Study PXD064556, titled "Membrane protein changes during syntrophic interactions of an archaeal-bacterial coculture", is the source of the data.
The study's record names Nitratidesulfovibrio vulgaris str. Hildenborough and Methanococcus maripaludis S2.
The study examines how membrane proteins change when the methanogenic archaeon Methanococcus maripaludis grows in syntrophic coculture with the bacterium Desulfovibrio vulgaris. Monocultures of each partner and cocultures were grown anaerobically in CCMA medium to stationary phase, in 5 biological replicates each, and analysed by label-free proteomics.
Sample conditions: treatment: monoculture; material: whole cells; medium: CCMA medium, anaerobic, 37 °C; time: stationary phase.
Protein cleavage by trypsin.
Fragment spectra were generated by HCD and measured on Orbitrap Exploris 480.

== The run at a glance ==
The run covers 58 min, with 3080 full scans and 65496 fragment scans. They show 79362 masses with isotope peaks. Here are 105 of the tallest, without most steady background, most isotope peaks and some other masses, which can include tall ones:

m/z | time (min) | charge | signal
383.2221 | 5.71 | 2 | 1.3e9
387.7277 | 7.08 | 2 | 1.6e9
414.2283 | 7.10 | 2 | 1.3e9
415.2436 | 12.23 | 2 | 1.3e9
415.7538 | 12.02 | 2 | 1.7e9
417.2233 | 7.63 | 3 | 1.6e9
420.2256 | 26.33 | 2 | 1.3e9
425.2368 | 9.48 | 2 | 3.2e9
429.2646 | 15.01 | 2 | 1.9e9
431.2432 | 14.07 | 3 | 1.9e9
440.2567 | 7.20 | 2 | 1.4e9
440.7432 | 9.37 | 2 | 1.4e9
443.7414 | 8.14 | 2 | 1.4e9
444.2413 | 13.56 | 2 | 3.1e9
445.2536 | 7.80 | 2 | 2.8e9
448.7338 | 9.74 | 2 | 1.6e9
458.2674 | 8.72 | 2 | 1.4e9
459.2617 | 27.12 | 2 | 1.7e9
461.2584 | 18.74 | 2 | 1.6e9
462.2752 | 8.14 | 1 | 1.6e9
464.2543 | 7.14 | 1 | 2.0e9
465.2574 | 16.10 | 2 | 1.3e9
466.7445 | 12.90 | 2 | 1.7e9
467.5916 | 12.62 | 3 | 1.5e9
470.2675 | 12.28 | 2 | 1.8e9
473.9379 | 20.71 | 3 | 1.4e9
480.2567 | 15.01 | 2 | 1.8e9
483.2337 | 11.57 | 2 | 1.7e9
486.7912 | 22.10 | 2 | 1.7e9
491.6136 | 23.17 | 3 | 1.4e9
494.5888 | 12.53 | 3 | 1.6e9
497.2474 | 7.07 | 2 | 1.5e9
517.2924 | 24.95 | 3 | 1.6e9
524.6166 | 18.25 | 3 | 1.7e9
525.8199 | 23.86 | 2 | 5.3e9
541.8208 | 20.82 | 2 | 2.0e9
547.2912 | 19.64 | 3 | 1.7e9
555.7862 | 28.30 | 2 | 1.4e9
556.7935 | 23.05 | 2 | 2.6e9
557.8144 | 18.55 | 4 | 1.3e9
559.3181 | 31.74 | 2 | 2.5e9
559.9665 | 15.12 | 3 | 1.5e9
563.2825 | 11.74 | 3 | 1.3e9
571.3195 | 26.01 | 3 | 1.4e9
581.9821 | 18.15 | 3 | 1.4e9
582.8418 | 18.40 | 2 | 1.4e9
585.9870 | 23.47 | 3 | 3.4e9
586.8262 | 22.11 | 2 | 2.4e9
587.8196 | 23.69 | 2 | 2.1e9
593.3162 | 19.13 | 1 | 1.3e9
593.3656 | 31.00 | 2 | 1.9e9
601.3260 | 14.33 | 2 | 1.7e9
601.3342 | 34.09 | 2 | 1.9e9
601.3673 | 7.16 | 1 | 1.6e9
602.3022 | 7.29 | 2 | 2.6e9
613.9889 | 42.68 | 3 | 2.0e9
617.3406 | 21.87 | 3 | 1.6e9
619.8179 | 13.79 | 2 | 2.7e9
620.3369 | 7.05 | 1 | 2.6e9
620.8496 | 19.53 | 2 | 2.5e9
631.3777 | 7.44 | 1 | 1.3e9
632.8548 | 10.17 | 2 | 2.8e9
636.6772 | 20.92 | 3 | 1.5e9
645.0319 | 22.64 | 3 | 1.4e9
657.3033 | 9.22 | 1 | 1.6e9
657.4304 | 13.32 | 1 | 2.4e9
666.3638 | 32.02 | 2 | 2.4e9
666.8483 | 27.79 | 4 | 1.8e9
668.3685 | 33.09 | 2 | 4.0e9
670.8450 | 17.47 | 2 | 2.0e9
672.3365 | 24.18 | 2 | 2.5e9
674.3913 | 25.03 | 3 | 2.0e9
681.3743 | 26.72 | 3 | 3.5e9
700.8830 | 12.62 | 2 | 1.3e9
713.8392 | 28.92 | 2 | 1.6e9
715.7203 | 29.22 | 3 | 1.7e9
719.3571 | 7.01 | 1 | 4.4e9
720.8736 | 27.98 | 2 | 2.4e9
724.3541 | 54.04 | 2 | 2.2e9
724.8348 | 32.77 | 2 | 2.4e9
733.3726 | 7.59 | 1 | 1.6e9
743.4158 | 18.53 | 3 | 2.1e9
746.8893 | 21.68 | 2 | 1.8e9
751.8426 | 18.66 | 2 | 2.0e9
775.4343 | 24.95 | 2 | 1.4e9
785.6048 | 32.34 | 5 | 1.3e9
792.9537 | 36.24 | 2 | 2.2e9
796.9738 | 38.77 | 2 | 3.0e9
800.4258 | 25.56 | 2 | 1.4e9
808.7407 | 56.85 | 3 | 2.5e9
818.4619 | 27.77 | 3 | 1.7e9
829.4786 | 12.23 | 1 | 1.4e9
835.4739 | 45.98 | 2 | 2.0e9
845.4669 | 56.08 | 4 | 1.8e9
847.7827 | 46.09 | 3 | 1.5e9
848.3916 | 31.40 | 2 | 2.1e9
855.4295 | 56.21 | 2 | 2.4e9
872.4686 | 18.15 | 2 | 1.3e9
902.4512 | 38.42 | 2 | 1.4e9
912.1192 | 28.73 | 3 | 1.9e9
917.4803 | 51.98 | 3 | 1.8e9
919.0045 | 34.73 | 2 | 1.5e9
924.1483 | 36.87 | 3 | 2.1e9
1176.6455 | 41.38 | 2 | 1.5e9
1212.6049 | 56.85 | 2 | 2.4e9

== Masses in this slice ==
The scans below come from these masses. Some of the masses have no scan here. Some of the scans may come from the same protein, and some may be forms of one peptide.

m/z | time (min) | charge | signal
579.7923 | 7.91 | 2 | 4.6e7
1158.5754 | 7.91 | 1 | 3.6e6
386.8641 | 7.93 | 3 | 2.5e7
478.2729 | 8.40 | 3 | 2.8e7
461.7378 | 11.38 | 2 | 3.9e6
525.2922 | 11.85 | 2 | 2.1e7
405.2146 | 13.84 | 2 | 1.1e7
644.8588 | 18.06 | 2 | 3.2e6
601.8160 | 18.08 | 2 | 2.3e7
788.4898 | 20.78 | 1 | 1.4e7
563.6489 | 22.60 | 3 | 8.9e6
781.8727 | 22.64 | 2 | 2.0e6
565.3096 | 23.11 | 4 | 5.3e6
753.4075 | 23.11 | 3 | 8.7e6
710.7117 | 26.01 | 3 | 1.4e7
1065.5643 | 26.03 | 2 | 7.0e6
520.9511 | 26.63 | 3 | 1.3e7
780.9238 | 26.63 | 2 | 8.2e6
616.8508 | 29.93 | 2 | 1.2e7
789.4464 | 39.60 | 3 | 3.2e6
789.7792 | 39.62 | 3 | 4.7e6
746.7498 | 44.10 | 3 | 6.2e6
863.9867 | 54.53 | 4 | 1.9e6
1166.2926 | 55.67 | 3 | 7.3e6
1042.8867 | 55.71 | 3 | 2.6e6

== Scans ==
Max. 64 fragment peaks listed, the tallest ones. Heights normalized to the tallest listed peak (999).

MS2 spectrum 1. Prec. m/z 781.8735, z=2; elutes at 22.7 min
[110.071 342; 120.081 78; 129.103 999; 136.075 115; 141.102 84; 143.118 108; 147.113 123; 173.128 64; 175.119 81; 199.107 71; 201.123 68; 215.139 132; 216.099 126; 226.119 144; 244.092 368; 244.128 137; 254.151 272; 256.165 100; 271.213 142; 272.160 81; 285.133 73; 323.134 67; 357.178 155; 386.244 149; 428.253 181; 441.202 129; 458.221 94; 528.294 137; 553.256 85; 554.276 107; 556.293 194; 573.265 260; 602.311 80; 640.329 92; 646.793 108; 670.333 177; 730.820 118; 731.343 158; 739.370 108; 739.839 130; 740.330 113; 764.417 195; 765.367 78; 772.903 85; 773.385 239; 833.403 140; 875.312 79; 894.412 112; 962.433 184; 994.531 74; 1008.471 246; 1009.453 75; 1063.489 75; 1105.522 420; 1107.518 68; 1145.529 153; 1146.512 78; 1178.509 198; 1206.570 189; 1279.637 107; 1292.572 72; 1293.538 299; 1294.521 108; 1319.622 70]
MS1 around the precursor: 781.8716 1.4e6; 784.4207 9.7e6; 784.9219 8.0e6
Leading candidate: NEITPSNEAMELSK (0.90)
Protein: Coenzyme F420:L-glutamate ligase (cofE, Q6LYQ1)
Fragment assignments: y1-H2O at 129.10, y1 at 147.11, a2 at 216.10, b2 at 244.09, b3 at 357.18, b4-NH3 at 441.20, b4 at 458.22, y10^2+ at 553.26, y9 at 1008.47, y10 at 1105.52, y11 at 1206.57

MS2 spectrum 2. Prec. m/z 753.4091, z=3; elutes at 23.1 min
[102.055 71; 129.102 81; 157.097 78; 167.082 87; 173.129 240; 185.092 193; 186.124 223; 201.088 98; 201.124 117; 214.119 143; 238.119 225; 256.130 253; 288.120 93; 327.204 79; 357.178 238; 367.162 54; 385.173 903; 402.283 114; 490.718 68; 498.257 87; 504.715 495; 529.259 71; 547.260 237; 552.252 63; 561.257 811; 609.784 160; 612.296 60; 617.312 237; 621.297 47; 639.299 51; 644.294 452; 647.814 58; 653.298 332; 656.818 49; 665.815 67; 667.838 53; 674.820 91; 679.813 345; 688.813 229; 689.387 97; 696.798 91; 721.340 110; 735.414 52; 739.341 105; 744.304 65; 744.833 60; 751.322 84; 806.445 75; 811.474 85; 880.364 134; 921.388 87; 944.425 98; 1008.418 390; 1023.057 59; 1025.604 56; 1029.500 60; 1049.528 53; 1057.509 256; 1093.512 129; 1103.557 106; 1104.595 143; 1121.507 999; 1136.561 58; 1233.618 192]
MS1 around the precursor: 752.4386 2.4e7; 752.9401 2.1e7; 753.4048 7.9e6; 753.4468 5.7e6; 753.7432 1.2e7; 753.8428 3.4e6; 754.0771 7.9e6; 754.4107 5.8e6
Leading candidate: NVILKNEITPSNEAMELSKK (0.90)
Protein: Coenzyme F420:L-glutamate ligase (cofE, Q6LYQ1)
Fragment assignments: immonium E at 102.06, y1-H2O at 129.10, a2 at 186.12, b2 at 214.12, b3 at 327.20, y11^2+ at 617.31, y12^2+ at 667.84, y6 at 735.41, y7 at 806.45, b7 at 811.47, y18^2+ at 1023.06, b9 at 1025.60, y9 at 1049.53, y10 at 1136.56, y11 at 1233.62

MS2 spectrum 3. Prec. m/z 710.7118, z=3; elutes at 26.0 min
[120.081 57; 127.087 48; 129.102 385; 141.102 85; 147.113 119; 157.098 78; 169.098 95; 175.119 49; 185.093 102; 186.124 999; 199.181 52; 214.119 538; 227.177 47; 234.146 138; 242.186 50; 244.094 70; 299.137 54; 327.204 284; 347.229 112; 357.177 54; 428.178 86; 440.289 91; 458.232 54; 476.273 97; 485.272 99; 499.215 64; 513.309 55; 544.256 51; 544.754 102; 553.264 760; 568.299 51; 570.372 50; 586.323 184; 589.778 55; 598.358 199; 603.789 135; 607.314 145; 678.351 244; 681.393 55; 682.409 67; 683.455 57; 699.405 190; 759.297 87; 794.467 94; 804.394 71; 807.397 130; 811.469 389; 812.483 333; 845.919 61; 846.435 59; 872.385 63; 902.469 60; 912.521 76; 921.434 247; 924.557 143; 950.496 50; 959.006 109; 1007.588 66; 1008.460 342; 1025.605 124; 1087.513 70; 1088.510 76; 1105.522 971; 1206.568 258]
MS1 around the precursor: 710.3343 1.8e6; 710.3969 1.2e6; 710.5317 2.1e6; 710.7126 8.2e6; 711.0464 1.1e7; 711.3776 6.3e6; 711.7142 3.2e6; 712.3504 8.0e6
Compared with scan 2, this peptide measures about 128.09 Da lighter. The peaks in common include that scan's b2, b3, b7 and b9. Moved by the same mass: scan 2's y6 to 607.31 (y5 here), y7 to 678.35 (y6 here), y9 to 921.43 (y8 here), y10 to 1008.46 (y9 here), y11 to 1105.52 (y10 here).
Leading candidate: NVILKNEITPSNEAMELSK (0.99)
Protein: Coenzyme F420:L-glutamate ligase (cofE, Q6LYQ1)
Fragment assignments: y1-H2O at 129.10, y1 at 147.11, int(PS-CO) at 157.10, int(PS) at 185.09, a2 at 186.12, int(IL-CO) at 199.18, b2 at 214.12, int(IL) at 227.18, y2 at 234.15, int(LK) at 242.19, int(NE) at 244.09, int(PSN) at 299.14, b3 at 327.20, y3 at 347.23, int(NEI) at 357.18, int(PSNE) at 428.18, b4 at 440.29, y4 at 476.27, int(LKNE) at 485.27, int(PSNEA) at 499.22, b9^2+ at 513.31, y10-H2O^2+ at 544.26, y10-NH3^2+ at 544.75, y10^2+ at 553.26, y11^2+ at 603.79, y5 at 607.31, y6 at 678.35, y7 at 807.40, b7 at 811.47, y15^2+ at 845.92, y16^2+ at 902.47, y8 at 921.43, b8 at 924.56, y17-NH3^2+ at 950.50, y17^2+ at 959.01, b9-H2O at 1007.59, y9 at 1008.46, b9 at 1025.61, y10-H2O at 1087.51, y10-H2O isotope at 1088.51, y10 at 1105.52, y11 at 1206.57

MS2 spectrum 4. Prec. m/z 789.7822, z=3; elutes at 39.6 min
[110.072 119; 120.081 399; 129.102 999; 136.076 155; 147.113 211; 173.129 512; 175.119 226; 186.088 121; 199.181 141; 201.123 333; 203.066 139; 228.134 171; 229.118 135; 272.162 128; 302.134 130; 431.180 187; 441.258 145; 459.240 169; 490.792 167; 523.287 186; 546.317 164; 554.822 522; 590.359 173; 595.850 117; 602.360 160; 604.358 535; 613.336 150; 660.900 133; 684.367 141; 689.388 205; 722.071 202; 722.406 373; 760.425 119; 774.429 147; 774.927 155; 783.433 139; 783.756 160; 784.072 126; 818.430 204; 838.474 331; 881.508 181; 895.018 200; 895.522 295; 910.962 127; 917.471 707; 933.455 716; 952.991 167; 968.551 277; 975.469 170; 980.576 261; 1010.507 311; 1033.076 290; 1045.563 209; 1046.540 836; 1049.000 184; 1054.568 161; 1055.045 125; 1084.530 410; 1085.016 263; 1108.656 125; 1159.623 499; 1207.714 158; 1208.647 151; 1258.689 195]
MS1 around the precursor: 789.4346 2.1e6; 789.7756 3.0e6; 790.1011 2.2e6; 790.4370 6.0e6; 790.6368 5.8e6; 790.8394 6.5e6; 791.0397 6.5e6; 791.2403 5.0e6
Leading candidate: KLGKEPEVVQVILDESNEIVK with an M+1 precursor (0.99)
Protein: Coenzyme F420:L-glutamate ligase (cofE, Q6LYQ1)
Fragment assignments: y1-H2O at 129.10, y1 at 147.11, b8^2+ at 441.26, b9^2+ at 490.79, b10-NH3^2+ at 546.32, b10^2+ at 554.82, b11-NH3^2+ at 595.85, y5 at 602.36, b11^2+ at 604.36, b12^2+ at 660.90, y6 at 689.39, prec-H2O^3+ at 783.43, y7 at 818.43, b8 at 881.51, y8 at 933.46, b9 at 980.58, y9 at 1046.54, y19-NH3^2+ at 1054.57, b10 at 1108.66, y10 at 1159.62, b11 at 1207.71, y11 at 1258.69

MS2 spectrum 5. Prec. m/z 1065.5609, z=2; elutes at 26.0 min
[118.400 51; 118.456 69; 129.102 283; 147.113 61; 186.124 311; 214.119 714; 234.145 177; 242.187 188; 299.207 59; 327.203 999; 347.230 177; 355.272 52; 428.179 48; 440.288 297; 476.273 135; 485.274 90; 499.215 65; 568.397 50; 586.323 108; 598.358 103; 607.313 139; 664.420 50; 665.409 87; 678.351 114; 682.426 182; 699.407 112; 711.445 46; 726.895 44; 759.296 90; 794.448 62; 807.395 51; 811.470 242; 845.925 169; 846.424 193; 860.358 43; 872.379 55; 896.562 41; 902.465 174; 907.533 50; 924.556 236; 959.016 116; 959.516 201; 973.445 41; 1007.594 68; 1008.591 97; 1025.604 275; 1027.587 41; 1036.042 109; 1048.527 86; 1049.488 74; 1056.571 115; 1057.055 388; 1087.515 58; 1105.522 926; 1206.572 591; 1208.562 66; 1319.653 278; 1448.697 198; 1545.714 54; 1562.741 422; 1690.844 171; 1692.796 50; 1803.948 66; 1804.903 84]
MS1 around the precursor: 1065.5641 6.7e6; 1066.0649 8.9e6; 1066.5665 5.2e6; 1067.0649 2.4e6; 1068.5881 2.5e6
Same neutral mass as scan 3, at another charge and at about the same time. Recurring here: that scan's y4, y5, y6, y7, y10, y11, y15^2+ and y16^2+.
Leading candidate: NVILKNEITPSNEAMELSK (0.99)
Protein: Coenzyme F420:L-glutamate ligase (cofE, Q6LYQ1)
Fragment assignments: y1-H2O at 129.10, y1 at 147.11, a2 at 186.12, b2 at 214.12, y2 at 234.15, int(LK) at 242.19, a3 at 299.21, b3 at 327.20, y3 at 347.23, int(ILK) at 355.27, int(PSNE) at 428.18, b4 at 440.29, y4 at 476.27, int(LKNE) at 485.27, int(PSNEA) at 499.22, y5 at 607.31, b6-H2O at 664.42, y6 at 678.35, b6 at 682.43, b13^2+ at 726.90, b7-NH3 at 794.45, y7 at 807.40, b7 at 811.47, y15^2+ at 845.93, y15^2+ isotope at 846.42, a8 at 896.56, y16^2+ at 902.47, b8-NH3 at 907.53, b8 at 924.56, b9-H2O at 1007.59, b9 at 1025.60, prec-NH3^2+ at 1057.06, y10-H2O at 1087.52, y10 at 1105.52, y11 at 1206.57, y12 at 1319.65, y13 at 1448.70, y14-NH3 at 1545.71, y14 at 1562.74, y15 at 1690.84

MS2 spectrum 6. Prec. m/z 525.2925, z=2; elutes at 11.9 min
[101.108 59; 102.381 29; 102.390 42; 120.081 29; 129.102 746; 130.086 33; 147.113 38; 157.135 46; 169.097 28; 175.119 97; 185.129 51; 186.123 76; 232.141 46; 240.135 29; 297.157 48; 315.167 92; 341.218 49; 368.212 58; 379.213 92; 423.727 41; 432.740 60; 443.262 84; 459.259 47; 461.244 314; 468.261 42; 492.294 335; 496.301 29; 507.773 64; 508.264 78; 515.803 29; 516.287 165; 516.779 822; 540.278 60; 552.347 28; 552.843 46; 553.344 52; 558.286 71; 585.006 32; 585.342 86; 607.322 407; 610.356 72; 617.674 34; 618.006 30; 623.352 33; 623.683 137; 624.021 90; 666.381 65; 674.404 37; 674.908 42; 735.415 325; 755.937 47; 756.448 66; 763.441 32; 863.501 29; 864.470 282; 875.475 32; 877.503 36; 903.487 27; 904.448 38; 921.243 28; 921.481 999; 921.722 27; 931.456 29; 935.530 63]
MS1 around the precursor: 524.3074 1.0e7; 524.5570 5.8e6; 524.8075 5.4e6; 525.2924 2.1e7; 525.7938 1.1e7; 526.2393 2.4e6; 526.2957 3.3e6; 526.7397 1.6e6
Leading candidate: KGEKDLFGR (0.99)
Protein: Coenzyme F420:L-glutamate ligase (cofE, Q6LYQ1)
Fragment assignments: a1 at 101.11, immonium F at 120.08, b2-NH3 at 169.10, y1 at 175.12, b2 at 186.12, y2 at 232.14, b3-H2O at 297.16, b3 at 315.17, y6^2+ at 368.21, y3 at 379.21, y7-H2O^2+ at 423.73, b4 at 443.26, y8^2+ at 461.24, y4 at 492.29, prec-H2O^2+ at 516.29, prec-NH3^2+ at 516.78, b5-H2O at 540.28, b5 at 558.29, y5 at 607.32, y6 at 735.42, y8-NH3 at 904.45, y8 at 921.48

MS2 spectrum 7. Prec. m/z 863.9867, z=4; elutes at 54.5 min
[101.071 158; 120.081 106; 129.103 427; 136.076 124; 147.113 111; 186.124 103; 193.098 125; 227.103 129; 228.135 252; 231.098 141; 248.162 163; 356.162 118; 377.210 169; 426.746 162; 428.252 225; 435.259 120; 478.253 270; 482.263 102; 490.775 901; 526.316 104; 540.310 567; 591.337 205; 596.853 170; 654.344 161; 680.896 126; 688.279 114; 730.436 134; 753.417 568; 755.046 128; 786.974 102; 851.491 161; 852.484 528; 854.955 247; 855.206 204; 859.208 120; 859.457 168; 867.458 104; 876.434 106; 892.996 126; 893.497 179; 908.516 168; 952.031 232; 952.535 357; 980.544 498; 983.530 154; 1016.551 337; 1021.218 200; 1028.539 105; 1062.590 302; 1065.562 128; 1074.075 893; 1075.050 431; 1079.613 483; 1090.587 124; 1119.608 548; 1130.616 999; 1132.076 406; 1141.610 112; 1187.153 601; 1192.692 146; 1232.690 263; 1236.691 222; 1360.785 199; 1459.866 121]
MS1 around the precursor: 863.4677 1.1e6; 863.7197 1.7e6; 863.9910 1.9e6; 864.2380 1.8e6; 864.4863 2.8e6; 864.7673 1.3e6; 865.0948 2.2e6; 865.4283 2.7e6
Leading candidate: LGKEPEVVQVILDESNEIVKLGPNFIITETK with an M+1 precursor (0.99)
Protein: Coenzyme F420:L-glutamate ligase (cofE, Q6LYQ1)
Fragment assignments: immonium Q at 101.07, immonium F at 120.08, y1-H2O at 129.10, y1 at 147.11, int(GK) at 186.12, int(EP) at 227.10, int(VQ) at 228.14, int(TE) at 231.10, y2 at 248.16, b8^2+ at 426.75, b4 at 428.25, y4 at 478.25, b9-NH3^2+ at 482.26, b9^2+ at 490.78, b10^2+ at 540.31, y5 at 591.34, b11^2+ at 596.85, b6 at 654.34, y12^2+ at 680.90, y13^2+ at 730.44, b7 at 753.42, y14^2+ at 786.97, y7 at 851.49, b8 at 852.48, b16-NH3^2+ at 867.46, y16^2+ at 908.52, y17^2+ at 952.03, y17^2+ isotope at 952.54, b9 at 980.54, y18^2+ at 1016.55, y9 at 1062.59, y19-NH3^2+ at 1065.56, y19^2+ at 1074.08, b10 at 1079.61, y10 at 1119.61, y20^2+ at 1130.62, y21^2+ at 1187.15, b11 at 1192.69, y11 at 1232.69, y22^2+ at 1236.69, y12 at 1360.79, y13 at 1459.87

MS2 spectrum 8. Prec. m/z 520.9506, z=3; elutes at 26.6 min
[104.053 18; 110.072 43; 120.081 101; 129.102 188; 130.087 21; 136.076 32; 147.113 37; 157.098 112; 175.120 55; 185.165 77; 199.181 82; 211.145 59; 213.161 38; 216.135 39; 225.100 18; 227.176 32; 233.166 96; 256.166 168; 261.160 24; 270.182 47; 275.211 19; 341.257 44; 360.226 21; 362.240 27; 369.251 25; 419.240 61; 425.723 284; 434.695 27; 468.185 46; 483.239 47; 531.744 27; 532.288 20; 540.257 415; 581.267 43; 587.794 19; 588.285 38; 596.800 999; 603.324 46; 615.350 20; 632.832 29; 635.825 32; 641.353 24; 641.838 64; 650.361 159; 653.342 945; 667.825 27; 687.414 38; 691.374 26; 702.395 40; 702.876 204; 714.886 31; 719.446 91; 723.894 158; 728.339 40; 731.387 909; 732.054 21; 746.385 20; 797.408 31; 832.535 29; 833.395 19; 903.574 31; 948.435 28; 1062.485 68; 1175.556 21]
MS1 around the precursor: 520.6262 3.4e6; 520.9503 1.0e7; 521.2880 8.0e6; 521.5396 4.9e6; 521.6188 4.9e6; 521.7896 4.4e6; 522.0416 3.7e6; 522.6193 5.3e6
Leading candidate: VGVIINDSMGRPFR (0.99)
Protein: Coenzyme F420:L-glutamate ligase (cofE, Q6LYQ1)
Fragment assignments: immonium M at 104.05, immonium F at 120.08, a2 at 129.10, b2 at 157.10, y1 at 175.12, int(VI-CO) at 185.17, int(II-CO) at 199.18, int(VI) at 213.16, int(II) at 227.18, b3 at 256.17, int(GVI) at 270.18, a4 at 341.26, b4 at 369.25, y3 at 419.24, y7^2+ at 425.72, y8^2+ at 483.24, y9-NH3^2+ at 531.74, y9^2+ at 540.26, y10-H2O^2+ at 587.79, y10-NH3^2+ at 588.29, y10^2+ at 596.80, y11^2+ at 653.34, y12^2+ at 702.88, y13^2+ at 731.39, y6-NH3 at 746.39, y8-NH3 at 948.44, y9-NH3 at 1062.49, y10-NH3 at 1175.56

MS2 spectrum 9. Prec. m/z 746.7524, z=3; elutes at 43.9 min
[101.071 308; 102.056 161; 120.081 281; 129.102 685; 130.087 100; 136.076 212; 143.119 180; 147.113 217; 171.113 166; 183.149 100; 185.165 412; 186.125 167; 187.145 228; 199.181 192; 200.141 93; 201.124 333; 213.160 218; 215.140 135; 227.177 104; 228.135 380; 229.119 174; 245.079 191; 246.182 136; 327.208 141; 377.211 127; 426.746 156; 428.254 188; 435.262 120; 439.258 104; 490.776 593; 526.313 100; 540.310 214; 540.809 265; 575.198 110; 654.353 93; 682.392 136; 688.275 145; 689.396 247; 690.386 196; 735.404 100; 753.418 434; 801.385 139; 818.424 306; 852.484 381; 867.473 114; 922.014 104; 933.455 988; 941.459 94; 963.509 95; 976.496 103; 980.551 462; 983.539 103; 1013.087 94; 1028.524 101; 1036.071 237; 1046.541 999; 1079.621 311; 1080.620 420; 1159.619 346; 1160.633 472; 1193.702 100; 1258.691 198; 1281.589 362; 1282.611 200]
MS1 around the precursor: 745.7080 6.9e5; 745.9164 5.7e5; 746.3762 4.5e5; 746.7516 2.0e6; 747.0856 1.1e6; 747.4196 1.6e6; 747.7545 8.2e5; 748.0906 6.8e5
Leading candidate: LGKEPEVVQVILDESNEIVK (0.99)
Protein: Coenzyme F420:L-glutamate ligase (cofE, Q6LYQ1)
Fragment assignments: immonium Q at 101.07, immonium E at 102.06, y1-H2O at 129.10, y1-NH3 at 130.09, a2 at 143.12, y1 at 147.11, b2 at 171.11, int(VI-CO) at 185.17, int(GK) at 186.13, int(IL-CO) at 199.18, int(VQ-CO) at 200.14, int(EV-CO) at 201.12, int(VI) at 213.16, int(IL) at 227.18, int(VQ) at 228.14, int(EV) at 229.12, int(DE) at 245.08, y2 at 246.18, b7^2+ at 377.21, b8^2+ at 426.75, b4 at 428.25, b9^2+ at 490.78, b10^2+ at 540.31, b10^2+ isotope at 540.81, b6 at 654.35, b7-H2O at 735.40, b7 at 753.42, y7 at 818.42, b8 at 852.48, y8 at 933.46, b9-NH3 at 963.51, b9 at 980.55, y9-H2O at 1028.52, y9 at 1046.54, b10 at 1079.62, b10 isotope at 1080.62, y10 at 1159.62, y10 isotope at 1160.63, y11 at 1258.69

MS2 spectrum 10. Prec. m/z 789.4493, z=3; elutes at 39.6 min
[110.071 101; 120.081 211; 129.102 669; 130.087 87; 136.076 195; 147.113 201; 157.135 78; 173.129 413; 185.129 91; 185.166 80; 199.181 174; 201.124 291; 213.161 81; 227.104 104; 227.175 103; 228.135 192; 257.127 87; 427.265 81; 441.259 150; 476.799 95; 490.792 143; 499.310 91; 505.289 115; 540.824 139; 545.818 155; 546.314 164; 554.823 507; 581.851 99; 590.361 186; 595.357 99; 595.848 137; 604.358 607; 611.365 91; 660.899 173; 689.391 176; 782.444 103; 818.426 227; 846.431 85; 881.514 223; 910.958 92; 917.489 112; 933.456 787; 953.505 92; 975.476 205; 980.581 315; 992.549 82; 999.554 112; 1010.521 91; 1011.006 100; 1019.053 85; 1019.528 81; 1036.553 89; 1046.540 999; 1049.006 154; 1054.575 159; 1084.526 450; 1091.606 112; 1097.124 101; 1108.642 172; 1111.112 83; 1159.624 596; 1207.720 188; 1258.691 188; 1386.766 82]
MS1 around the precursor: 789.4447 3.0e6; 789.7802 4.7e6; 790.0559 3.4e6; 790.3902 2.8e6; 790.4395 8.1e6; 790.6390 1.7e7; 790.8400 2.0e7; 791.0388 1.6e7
Compared with scan 9, the neutral mass is about 128.09 Da heavier. Recurring here: that scan's y1, y7, y8, y9, y10 and y11. Moved by the same mass, divided by the ion's charge: that scan's b6 to 782.44 (b7 here), b7 to 881.51 (b8 here), b7^2+ to 441.26 (b8^2+ here), b8 to 980.58 (b9 here), b8^2+ to 490.79 (b9^2+ here).
Leading candidate: KLGKEPEVVQVILDESNEIVK (0.99)
Protein: Coenzyme F420:L-glutamate ligase (cofE, Q6LYQ1)
Fragment assignments: y1-H2O at 129.10, y1-NH3 at 130.09, y1 at 147.11, int(VI-CO) at 185.17, int(IL-CO) at 199.18, int(VI) at 213.16, int(EP) at 227.10, int(IL) at 227.18, int(VQ) at 228.14, b8^2+ at 441.26, b9^2+ at 490.79, b10-H2O^2+ at 545.82, b10-NH3^2+ at 546.31, b10^2+ at 554.82, b11-H2O^2+ at 595.36, b11-NH3^2+ at 595.85, b11^2+ at 604.36, b12^2+ at 660.90, y6 at 689.39, b7 at 782.44, y7 at 818.43, b8 at 881.51, y8 at 933.46, b9 at 980.58, y9 at 1046.54, b10-NH3 at 1091.61, b10 at 1108.64, y20-NH3^2+ at 1111.11, y10 at 1159.62, b11 at 1207.72, y11 at 1258.69

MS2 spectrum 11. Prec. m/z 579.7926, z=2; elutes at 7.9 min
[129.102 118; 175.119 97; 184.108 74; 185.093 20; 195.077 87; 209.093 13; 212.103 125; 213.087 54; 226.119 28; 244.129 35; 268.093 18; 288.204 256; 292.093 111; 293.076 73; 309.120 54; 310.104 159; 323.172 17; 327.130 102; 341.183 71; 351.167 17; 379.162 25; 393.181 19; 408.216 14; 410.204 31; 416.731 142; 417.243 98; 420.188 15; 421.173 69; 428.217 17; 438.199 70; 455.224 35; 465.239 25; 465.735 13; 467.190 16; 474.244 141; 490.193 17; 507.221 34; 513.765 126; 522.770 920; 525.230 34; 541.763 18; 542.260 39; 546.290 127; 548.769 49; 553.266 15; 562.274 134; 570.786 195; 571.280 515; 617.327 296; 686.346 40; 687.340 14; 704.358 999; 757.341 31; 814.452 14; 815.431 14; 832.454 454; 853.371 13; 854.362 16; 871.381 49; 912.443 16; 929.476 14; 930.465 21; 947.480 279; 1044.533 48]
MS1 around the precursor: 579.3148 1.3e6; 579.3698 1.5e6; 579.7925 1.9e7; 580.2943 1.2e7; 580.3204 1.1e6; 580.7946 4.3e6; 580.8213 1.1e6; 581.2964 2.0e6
Leading candidate: NPDKSAEEIR (0.99)
Protein: Coenzyme F420:L-glutamate ligase (cofE, Q6LYQ1)
Fragment assignments: y1 at 175.12, a2 at 184.11, int(PD-CO) at 185.09, b2-NH3 at 195.08, b2 at 212.10, int(PD) at 213.09, int(DK) at 244.13, y2 at 288.20, b3-H2O at 309.12, b3-NH3 at 310.10, b3 at 327.13, int(PDK) at 341.18, y7-NH3^2+ at 408.22, y7^2+ at 416.73, y3 at 417.24, int(PDKS) at 428.22, b4-NH3 at 438.20, b4 at 455.22, y8-H2O^2+ at 465.24, y8-NH3^2+ at 465.74, y8^2+ at 474.24, y9-H2O^2+ at 513.77, y9^2+ at 522.77, b5-NH3 at 525.23, b5 at 542.26, y4 at 546.29, prec-H2O^2+ at 570.79, prec-NH3^2+ at 571.28, y5 at 617.33, y6-H2O at 686.35, y6 at 704.36, y7-NH3 at 815.43, y7 at 832.45, b8-H2O at 853.37, b8 at 871.38, y8-H2O at 929.48, y8 at 947.48, y9 at 1044.53

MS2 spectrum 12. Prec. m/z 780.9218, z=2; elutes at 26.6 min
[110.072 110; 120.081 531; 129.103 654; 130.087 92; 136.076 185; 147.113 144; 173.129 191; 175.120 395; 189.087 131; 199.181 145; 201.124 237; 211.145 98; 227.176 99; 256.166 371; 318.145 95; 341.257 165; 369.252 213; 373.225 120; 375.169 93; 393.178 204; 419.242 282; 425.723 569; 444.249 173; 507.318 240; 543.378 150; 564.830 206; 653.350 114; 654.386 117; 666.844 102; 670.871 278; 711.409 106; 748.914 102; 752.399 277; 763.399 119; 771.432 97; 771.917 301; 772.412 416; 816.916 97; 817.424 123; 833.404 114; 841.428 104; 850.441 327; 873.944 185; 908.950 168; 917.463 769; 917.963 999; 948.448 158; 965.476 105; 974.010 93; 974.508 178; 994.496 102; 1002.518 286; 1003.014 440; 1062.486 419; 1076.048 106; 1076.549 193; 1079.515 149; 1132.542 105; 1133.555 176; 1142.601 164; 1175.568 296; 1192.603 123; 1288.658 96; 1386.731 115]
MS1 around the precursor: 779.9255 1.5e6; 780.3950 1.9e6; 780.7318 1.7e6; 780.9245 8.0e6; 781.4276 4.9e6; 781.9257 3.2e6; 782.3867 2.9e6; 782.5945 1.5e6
The same neutral mass as scan 8, in a different charge state and at about the same time. Recurring here: that scan's b3, b4, y1, y3, y7^2+ and y11^2+.
Leading candidate: VGVIINDSMGRPFR (0.99)
Protein: Coenzyme F420:L-glutamate ligase (cofE, Q6LYQ1)
Fragment assignments: immonium F at 120.08, a2 at 129.10, y1 at 175.12, int(II-CO) at 199.18, int(II) at 227.18, b3 at 256.17, a4 at 341.26, b4 at 369.25, y3 at 419.24, y7^2+ at 425.72, y11^2+ at 653.35, b7 at 711.41, y6 at 763.40, prec-H2O^2+ at 771.92, prec-NH3^2+ at 772.41, y7-NH3 at 833.40, y7 at 850.44, y8-NH3 at 948.45, y8 at 965.48, y9-NH3 at 1062.49, y9 at 1079.52, b11 at 1142.60, y10-NH3 at 1175.57, y10 at 1192.60, y11-NH3 at 1288.66, b13 at 1386.73

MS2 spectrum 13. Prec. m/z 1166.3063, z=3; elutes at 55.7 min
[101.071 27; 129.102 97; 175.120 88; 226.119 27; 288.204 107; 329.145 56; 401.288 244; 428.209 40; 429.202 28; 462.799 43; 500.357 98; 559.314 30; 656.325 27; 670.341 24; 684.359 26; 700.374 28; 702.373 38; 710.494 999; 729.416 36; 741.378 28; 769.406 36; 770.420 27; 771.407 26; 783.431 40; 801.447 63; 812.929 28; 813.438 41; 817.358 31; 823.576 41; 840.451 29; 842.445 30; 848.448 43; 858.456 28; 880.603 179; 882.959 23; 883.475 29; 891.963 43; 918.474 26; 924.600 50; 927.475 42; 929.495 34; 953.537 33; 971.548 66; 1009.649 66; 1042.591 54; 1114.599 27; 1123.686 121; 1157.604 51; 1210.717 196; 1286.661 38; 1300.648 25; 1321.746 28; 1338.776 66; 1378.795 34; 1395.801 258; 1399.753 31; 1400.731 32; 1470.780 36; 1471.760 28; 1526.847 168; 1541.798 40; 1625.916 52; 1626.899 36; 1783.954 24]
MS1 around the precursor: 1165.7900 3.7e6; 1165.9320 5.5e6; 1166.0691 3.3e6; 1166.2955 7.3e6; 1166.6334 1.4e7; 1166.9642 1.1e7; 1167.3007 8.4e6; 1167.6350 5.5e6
Leading candidate: ELKTTEVGIADELAATASAVMGQSNEGIPLVIIR (0.90)
Protein: Coenzyme F420:L-glutamate ligase (cofE, Q6LYQ1)
Fragment assignments: immonium Q at 101.07, y1 at 175.12, y2 at 288.20, y3 at 401.29, int(IADE) at 429.20, y4 at 500.36, b6-H2O at 684.36, b13^2+ at 700.37, b6 at 702.37, y6 at 710.49, b15^2+ at 771.41, b7-H2O at 783.43, b7 at 801.45, b16-H2O^2+ at 812.93, b16-H2O^2+ isotope at 813.44, y7 at 823.58, b8-H2O at 840.45, b17-H2O^2+ at 848.45, b8 at 858.46, y8 at 880.60, y17-H2O^2+ at 883.48, b18-H2O^2+ at 891.96, b19-H2O^2+ at 927.48, b9-H2O at 953.54, b9 at 971.55, y9 at 1009.65, b10 at 1042.59, y10 at 1123.69, b11 at 1157.60, y11 at 1210.72, b12 at 1286.66, b26-NH3^2+ at 1300.65, y12-NH3 at 1321.75, y12 at 1338.78, y13-NH3 at 1378.80, y13 at 1395.80, b13 at 1399.75, b14 at 1470.78, y14 at 1526.85, b15 at 1541.80, y15 at 1625.92, y17 at 1783.95

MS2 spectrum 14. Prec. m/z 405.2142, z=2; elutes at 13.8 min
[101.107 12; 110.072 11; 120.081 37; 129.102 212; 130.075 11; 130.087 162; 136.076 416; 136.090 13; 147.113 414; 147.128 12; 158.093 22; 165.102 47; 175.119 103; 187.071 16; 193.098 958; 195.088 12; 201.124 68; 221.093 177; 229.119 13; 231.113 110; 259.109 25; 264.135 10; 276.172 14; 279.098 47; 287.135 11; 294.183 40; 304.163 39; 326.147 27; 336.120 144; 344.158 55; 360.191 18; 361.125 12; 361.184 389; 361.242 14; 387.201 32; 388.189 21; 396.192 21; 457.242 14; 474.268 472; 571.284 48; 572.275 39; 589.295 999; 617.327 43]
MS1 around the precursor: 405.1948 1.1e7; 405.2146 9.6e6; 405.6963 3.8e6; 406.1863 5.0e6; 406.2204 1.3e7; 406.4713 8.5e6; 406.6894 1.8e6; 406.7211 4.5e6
Leading candidate: no reliable match

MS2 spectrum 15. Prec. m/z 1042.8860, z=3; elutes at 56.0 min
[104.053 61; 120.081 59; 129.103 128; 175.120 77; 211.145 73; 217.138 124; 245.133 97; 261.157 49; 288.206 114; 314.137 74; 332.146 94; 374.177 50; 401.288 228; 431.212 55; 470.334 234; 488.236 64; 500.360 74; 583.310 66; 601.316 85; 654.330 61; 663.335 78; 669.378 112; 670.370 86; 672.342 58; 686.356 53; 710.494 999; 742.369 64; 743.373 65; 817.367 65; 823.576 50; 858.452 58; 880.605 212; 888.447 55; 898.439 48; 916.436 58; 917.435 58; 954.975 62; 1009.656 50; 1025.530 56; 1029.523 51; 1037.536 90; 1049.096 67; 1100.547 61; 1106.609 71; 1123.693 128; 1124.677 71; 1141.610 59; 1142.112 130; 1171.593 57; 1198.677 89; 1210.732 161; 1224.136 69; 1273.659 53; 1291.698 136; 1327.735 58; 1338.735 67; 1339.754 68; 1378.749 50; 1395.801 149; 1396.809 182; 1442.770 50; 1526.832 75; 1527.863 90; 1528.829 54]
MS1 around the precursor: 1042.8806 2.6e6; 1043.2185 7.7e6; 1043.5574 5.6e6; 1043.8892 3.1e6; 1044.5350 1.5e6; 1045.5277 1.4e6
Relative to scan 13, the neutral mass is about 370.26 Da lighter. The peaks in common include that scan's y6, y7, y8, y9, y10, y11, y13 and y14.
Leading candidate: TTEVGIADELAATASAVMGQSNEGIPLVIIR (0.99)
Protein: Coenzyme F420:L-glutamate ligase (cofE, Q6LYQ1)
Fragment assignments: immonium M at 104.05, y1 at 175.12, int(IP) at 211.15, y2 at 288.21, b3-H2O at 314.14, b3 at 332.15, y3 at 401.29, b4 at 431.21, b5 at 488.24, y4 at 500.36, b6-H2O at 583.31, b6 at 601.32, y6 at 710.49, y7 at 823.58, y8 at 880.61, b9 at 916.44, b9 isotope at 917.44, y9 at 1009.66, b10 at 1029.52, b11 at 1100.55, y10 at 1123.69, b12 at 1171.59, y11 at 1210.73, y13-NH3 at 1378.75, y13 at 1395.80, y13 isotope at 1396.81, y14 at 1526.83

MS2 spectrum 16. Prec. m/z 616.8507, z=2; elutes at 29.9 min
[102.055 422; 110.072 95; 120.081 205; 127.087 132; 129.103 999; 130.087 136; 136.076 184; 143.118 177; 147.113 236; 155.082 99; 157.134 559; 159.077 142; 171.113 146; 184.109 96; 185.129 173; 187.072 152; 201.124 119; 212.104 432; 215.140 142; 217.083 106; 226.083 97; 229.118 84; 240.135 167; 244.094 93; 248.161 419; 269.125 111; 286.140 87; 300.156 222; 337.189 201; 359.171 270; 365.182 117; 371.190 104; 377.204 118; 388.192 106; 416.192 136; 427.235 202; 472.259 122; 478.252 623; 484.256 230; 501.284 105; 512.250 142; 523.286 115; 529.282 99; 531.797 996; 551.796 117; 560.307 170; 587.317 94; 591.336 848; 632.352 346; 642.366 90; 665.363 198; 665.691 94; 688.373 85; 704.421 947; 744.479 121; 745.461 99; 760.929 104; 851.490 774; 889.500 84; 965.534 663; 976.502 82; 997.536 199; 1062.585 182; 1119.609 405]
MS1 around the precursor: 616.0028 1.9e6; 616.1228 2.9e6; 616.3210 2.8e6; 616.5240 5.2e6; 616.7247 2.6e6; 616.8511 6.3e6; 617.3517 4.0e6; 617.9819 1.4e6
Leading candidate: LGPNFIITETK (0.99)
Protein: Coenzyme F420:L-glutamate ligase (cofE, Q6LYQ1)
Fragment assignments: immonium E at 102.06, immonium F at 120.08, int(GP-CO) at 127.09, y1-H2O at 129.10, y1-NH3 at 130.09, a2 at 143.12, y1 at 147.11, int(GP) at 155.08, b2 at 171.11, int(PN-CO) at 184.11, int(PN) at 212.10, int(IT) at 215.14, y2 at 248.16, int(GPN) at 269.13, int(PNF) at 359.17, b4-NH3 at 365.18, y3 at 377.20, int(GPNF) at 416.19, int(PNFI) at 472.26, y4 at 478.25, a5 at 501.28, b5-NH3 at 512.25, y9-NH3^2+ at 523.29, b5 at 529.28, y9^2+ at 531.80, y10-NH3^2+ at 551.80, y10^2+ at 560.31, y5 at 591.34, b6 at 642.37, y6 at 704.42, y7 at 851.49, y8 at 965.53, y9 at 1062.59, y10 at 1119.61

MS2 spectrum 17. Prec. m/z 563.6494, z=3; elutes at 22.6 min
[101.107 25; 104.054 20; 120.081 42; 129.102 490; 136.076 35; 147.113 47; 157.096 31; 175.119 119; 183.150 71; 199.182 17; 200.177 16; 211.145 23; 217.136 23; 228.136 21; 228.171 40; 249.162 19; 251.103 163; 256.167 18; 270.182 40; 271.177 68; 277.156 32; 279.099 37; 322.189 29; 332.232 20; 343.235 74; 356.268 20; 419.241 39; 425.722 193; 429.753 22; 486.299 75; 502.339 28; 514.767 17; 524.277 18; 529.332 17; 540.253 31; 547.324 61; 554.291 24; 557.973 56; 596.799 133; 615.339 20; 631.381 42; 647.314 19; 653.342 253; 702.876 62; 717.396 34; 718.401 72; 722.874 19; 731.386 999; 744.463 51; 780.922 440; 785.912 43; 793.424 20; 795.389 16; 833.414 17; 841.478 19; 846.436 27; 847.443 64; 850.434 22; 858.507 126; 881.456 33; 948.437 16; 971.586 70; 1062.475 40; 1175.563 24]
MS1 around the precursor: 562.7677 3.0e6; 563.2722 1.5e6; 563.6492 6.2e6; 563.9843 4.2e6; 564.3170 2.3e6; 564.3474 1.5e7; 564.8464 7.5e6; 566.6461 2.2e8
Compared with scan 8, the neutral mass is about 128.10 Da heavier. Recurring here: that scan's y1, y3, y7^2+, y9^2+, y10^2+, y11^2+, y12^2+ and y13^2+.
Leading candidate: KVGVIINDSMGRPFR (0.99)
Protein: Coenzyme F420:L-glutamate ligase (cofE, Q6LYQ1)
Fragment assignments: a1 at 101.11, immonium M at 104.05, immonium F at 120.08, y1 at 175.12, a2 at 200.18, b2-NH3 at 211.15, int(IN) at 228.14, b2 at 228.17, int(VGV) at 256.17, y2 at 322.19, y3 at 419.24, y7^2+ at 425.72, y9^2+ at 540.25, prec-NH3^3+ at 557.97, y10^2+ at 596.80, y5-NH3 at 615.34, y11^2+ at 653.34, y12^2+ at 702.88, y13-NH3^2+ at 722.87, y13^2+ at 731.39, y14^2+ at 780.92, y7-NH3 at 833.41, y7 at 850.43, y8-NH3 at 948.44, y9-NH3 at 1062.48, y10-NH3 at 1175.56
Another precursor seems to contribute: GVINLEGIGKK, 2+, precursor 564.35. Ions: y1 at 147.11, b2 at 157.10, b3 at 270.18, y3 at 332.23, y5 at 502.34, y6 at 631.38, y7 at 744.46, y8 at 858.51, y9 at 971.59

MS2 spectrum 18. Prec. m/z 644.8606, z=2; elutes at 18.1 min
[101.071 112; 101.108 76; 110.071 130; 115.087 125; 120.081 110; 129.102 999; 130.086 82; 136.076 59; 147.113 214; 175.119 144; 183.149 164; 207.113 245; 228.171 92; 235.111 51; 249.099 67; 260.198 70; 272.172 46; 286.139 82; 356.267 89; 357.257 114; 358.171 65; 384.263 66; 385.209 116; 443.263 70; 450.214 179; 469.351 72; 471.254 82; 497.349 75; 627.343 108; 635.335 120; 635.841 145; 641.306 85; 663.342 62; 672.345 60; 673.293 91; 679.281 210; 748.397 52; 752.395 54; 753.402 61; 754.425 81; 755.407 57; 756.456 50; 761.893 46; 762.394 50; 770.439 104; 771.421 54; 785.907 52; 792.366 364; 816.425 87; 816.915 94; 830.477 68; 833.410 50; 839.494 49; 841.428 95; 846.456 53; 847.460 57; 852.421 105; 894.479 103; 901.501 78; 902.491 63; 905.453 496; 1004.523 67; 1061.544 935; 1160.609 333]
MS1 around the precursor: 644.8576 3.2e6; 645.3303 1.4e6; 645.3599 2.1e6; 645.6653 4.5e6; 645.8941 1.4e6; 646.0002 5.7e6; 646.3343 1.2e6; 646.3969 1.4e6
Relative to scan 17, the neutral mass is about 400.22 Da lighter. The peaks in common include that scan's b2 and y1. Shifted by that mass: scan 17's y7 to 450.21 (y4 here).
Leading candidate: KVGVIINDSMGR (0.99)
Protein: Coenzyme F420:L-glutamate ligase (cofE, Q6LYQ1)
Fragment assignments: a1 at 101.11, y1 at 175.12, b2 at 228.17, a4 at 356.27, b4 at 384.26, y4 at 450.21, a5 at 469.35, b5 at 497.35, y6 at 679.28, y7 at 792.37, b8 at 839.49, y8 at 905.45, y9 at 1004.52, y10 at 1061.54, y11 at 1160.61

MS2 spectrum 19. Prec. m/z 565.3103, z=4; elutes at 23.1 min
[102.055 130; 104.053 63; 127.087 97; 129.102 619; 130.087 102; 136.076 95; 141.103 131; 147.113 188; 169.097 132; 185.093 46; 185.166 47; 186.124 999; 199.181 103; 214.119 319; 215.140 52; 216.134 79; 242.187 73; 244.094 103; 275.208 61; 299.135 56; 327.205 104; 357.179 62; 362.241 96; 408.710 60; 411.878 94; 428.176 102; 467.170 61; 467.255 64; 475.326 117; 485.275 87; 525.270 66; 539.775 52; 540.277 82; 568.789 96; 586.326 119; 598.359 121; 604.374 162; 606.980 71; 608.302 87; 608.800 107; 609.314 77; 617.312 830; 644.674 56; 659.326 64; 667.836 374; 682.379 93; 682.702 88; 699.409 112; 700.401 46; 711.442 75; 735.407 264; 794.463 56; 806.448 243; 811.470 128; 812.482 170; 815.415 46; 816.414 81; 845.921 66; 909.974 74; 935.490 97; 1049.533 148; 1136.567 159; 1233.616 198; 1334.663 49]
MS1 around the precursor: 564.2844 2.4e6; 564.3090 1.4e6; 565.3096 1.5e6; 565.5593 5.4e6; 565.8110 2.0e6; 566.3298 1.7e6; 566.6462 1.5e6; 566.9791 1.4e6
The same neutral mass as scan 2, in a different charge state and at about the same time. Shared peaks include scan 2's b7, y6, y7, y9, y10, y11, y11^2+ and y12^2+.
Leading candidate: NVILKNEITPSNEAMELSKK (0.99)
Protein: Coenzyme F420:L-glutamate ligase (cofE, Q6LYQ1)
Fragment assignments: immonium E at 102.06, immonium M at 104.05, y1-H2O at 129.10, y1-NH3 at 130.09, y1 at 147.11, int(PS) at 185.09, a2 at 186.12, b2 at 214.12, int(IT) at 215.14, int(SK) at 216.13, int(LK) at 242.19, int(NE) at 244.09, y2 at 275.21, int(PSN) at 299.14, b3 at 327.21, int(NEI) at 357.18, y3 at 362.24, y11^3+ at 411.88, int(PSNE) at 428.18, y4 at 475.33, int(LKNE) at 485.28, y9^2+ at 525.27, y10^2+ at 568.79, y5 at 604.37, y16^3+ at 606.98, y11-H2O^2+ at 608.30, y11-NH3^2+ at 608.80, y11^2+ at 617.31, y17^3+ at 644.67, y12-NH3^2+ at 659.33, y12^2+ at 667.84, y6 at 735.41, y7 at 806.45, b7 at 811.47, y15^2+ at 845.92, y16^2+ at 909.97, y8 at 935.49, y9 at 1049.53, y10 at 1136.57, y11 at 1233.62, y12 at 1334.66

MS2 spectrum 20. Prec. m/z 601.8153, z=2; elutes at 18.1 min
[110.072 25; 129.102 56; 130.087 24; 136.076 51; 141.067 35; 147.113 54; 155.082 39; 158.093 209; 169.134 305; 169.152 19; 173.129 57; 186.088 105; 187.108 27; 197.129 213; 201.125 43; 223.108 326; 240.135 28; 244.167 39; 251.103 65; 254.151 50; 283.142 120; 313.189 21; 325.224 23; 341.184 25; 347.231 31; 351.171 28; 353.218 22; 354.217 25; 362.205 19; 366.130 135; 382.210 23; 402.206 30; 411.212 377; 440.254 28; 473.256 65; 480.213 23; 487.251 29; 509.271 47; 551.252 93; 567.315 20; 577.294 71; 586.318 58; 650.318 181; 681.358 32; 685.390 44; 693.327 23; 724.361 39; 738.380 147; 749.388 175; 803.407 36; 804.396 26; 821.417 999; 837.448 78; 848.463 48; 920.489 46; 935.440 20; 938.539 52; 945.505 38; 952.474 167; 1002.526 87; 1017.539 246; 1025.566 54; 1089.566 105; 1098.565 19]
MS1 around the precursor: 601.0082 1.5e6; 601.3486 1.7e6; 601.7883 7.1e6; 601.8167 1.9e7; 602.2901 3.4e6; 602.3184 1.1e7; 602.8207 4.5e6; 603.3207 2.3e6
Leading candidate: NAPVPFTNGTGK (0.99)
Protein: Coenzyme F420:L-glutamate ligase (cofE, Q6LYQ1)
Fragment assignments: y1-H2O at 129.10, y1-NH3 at 130.09, y1 at 147.11, a2 at 158.09, int(PV-CO) at 169.13, b2 at 186.09, y2-NH3 at 187.11, int(PV) at 197.13, b3 at 283.14, a4 at 354.22, y4 at 362.21, b4 at 382.21, y8-H2O^2+ at 402.21, y8^2+ at 411.21, y10^2+ at 509.27, y6 at 577.29, y7 at 724.36, y8-H2O at 803.41, y8-NH3 at 804.40, y8 at 821.42, y9 at 920.49, y10 at 1017.54
Another precursor seems to contribute: ISGPVVVAEGM[Oxidation]K, 2+, precursor 601.83. Ions: b2 at 201.13, y3 at 351.17, y4 at 480.21, y5 at 551.25, y6 at 650.32, y7 at 749.39, y9 at 945.51, y10 at 1002.53, y11 at 1089.57

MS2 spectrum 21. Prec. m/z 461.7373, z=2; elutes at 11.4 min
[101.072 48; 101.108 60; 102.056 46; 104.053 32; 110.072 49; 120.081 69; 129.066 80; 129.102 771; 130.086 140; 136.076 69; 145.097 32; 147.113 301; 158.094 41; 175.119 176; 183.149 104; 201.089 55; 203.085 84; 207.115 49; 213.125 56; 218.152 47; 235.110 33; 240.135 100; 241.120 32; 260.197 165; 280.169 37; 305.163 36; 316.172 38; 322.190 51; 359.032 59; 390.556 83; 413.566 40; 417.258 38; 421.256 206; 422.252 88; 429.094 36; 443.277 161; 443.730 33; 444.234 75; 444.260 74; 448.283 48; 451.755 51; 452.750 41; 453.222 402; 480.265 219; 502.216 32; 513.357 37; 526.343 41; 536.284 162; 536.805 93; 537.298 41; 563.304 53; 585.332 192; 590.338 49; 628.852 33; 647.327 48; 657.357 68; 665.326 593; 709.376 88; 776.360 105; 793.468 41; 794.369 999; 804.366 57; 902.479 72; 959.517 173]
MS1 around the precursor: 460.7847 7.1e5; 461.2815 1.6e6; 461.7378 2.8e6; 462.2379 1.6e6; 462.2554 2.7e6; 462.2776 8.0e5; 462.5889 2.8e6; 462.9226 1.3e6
Leading candidate: KEEDVFR (0.99)
Protein: Coenzyme F420:L-glutamate ligase (cofE, Q6LYQ1)
Fragment assignments: a1 at 101.11, immonium E at 102.06, immonium F at 120.08, y1-NH3 at 158.09, y1 at 175.12, b2-H2O at 240.14, b2-NH3 at 241.12, y2-NH3 at 305.16, y2 at 322.19, y3 at 421.26, prec-NH3^2+ at 453.22, b4 at 502.22, y4 at 536.28, y5 at 665.33, y6-H2O at 776.36, y6 at 794.37

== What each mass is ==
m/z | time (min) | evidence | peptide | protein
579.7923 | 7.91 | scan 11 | NPDKSAEEIR | cofE
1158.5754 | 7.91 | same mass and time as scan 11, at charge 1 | NPDKSAEEIR | cofE
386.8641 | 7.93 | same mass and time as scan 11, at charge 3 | NPDKSAEEIR | cofE
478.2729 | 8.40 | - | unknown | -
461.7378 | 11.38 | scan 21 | KEEDVFR | cofE
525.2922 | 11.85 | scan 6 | KGEKDLFGR | cofE
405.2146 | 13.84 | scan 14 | unknown | -
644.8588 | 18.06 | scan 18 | KVGVIINDSMGR | cofE
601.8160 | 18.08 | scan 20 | NAPVPFTNGTGK | cofE
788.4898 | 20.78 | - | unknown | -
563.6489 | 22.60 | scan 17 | KVGVIINDSMGRPFR | cofE
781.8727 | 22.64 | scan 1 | NEITPSNEAMELSK | cofE
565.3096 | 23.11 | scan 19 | NVILKNEITPSNEAMELSKK | cofE
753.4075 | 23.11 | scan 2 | NVILKNEITPSNEAMELSKK | cofE
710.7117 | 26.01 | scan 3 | NVILKNEITPSNEAMELSK | cofE
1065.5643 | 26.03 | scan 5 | NVILKNEITPSNEAMELSK | cofE
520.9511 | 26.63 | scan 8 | VGVIINDSMGRPFR | cofE
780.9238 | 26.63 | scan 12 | VGVIINDSMGRPFR | cofE
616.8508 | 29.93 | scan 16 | LGPNFIITETK | cofE
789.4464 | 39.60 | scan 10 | KLGKEPEVVQVILDESNEIVK | cofE
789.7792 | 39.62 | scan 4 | KLGKEPEVVQVILDESNEIVK with an M+1 precursor | cofE
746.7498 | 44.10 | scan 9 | LGKEPEVVQVILDESNEIVK | cofE
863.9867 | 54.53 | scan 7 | LGKEPEVVQVILDESNEIVKLGPNFIITETK with an M+1 precursor | cofE
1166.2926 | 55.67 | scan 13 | ELKTTEVGIADELAATASAVMGQSNEGIPLVIIR | cofE
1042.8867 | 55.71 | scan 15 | TTEVGIADELAATASAVMGQSNEGIPLVIIR | cofE

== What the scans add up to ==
- Scans 1, 2, 3, 4, 5, 6, 7, 8, 9, 10, 11, 12, 13, 15, 16, 17, 18, 19, 20 and 21: 16 peptides of Coenzyme F420:L-glutamate ligase (cofE, Q6LYQ1). These scans cover residues 54-104, 129-138, 148-162, 182-236 and 242-248 of its 248 residues.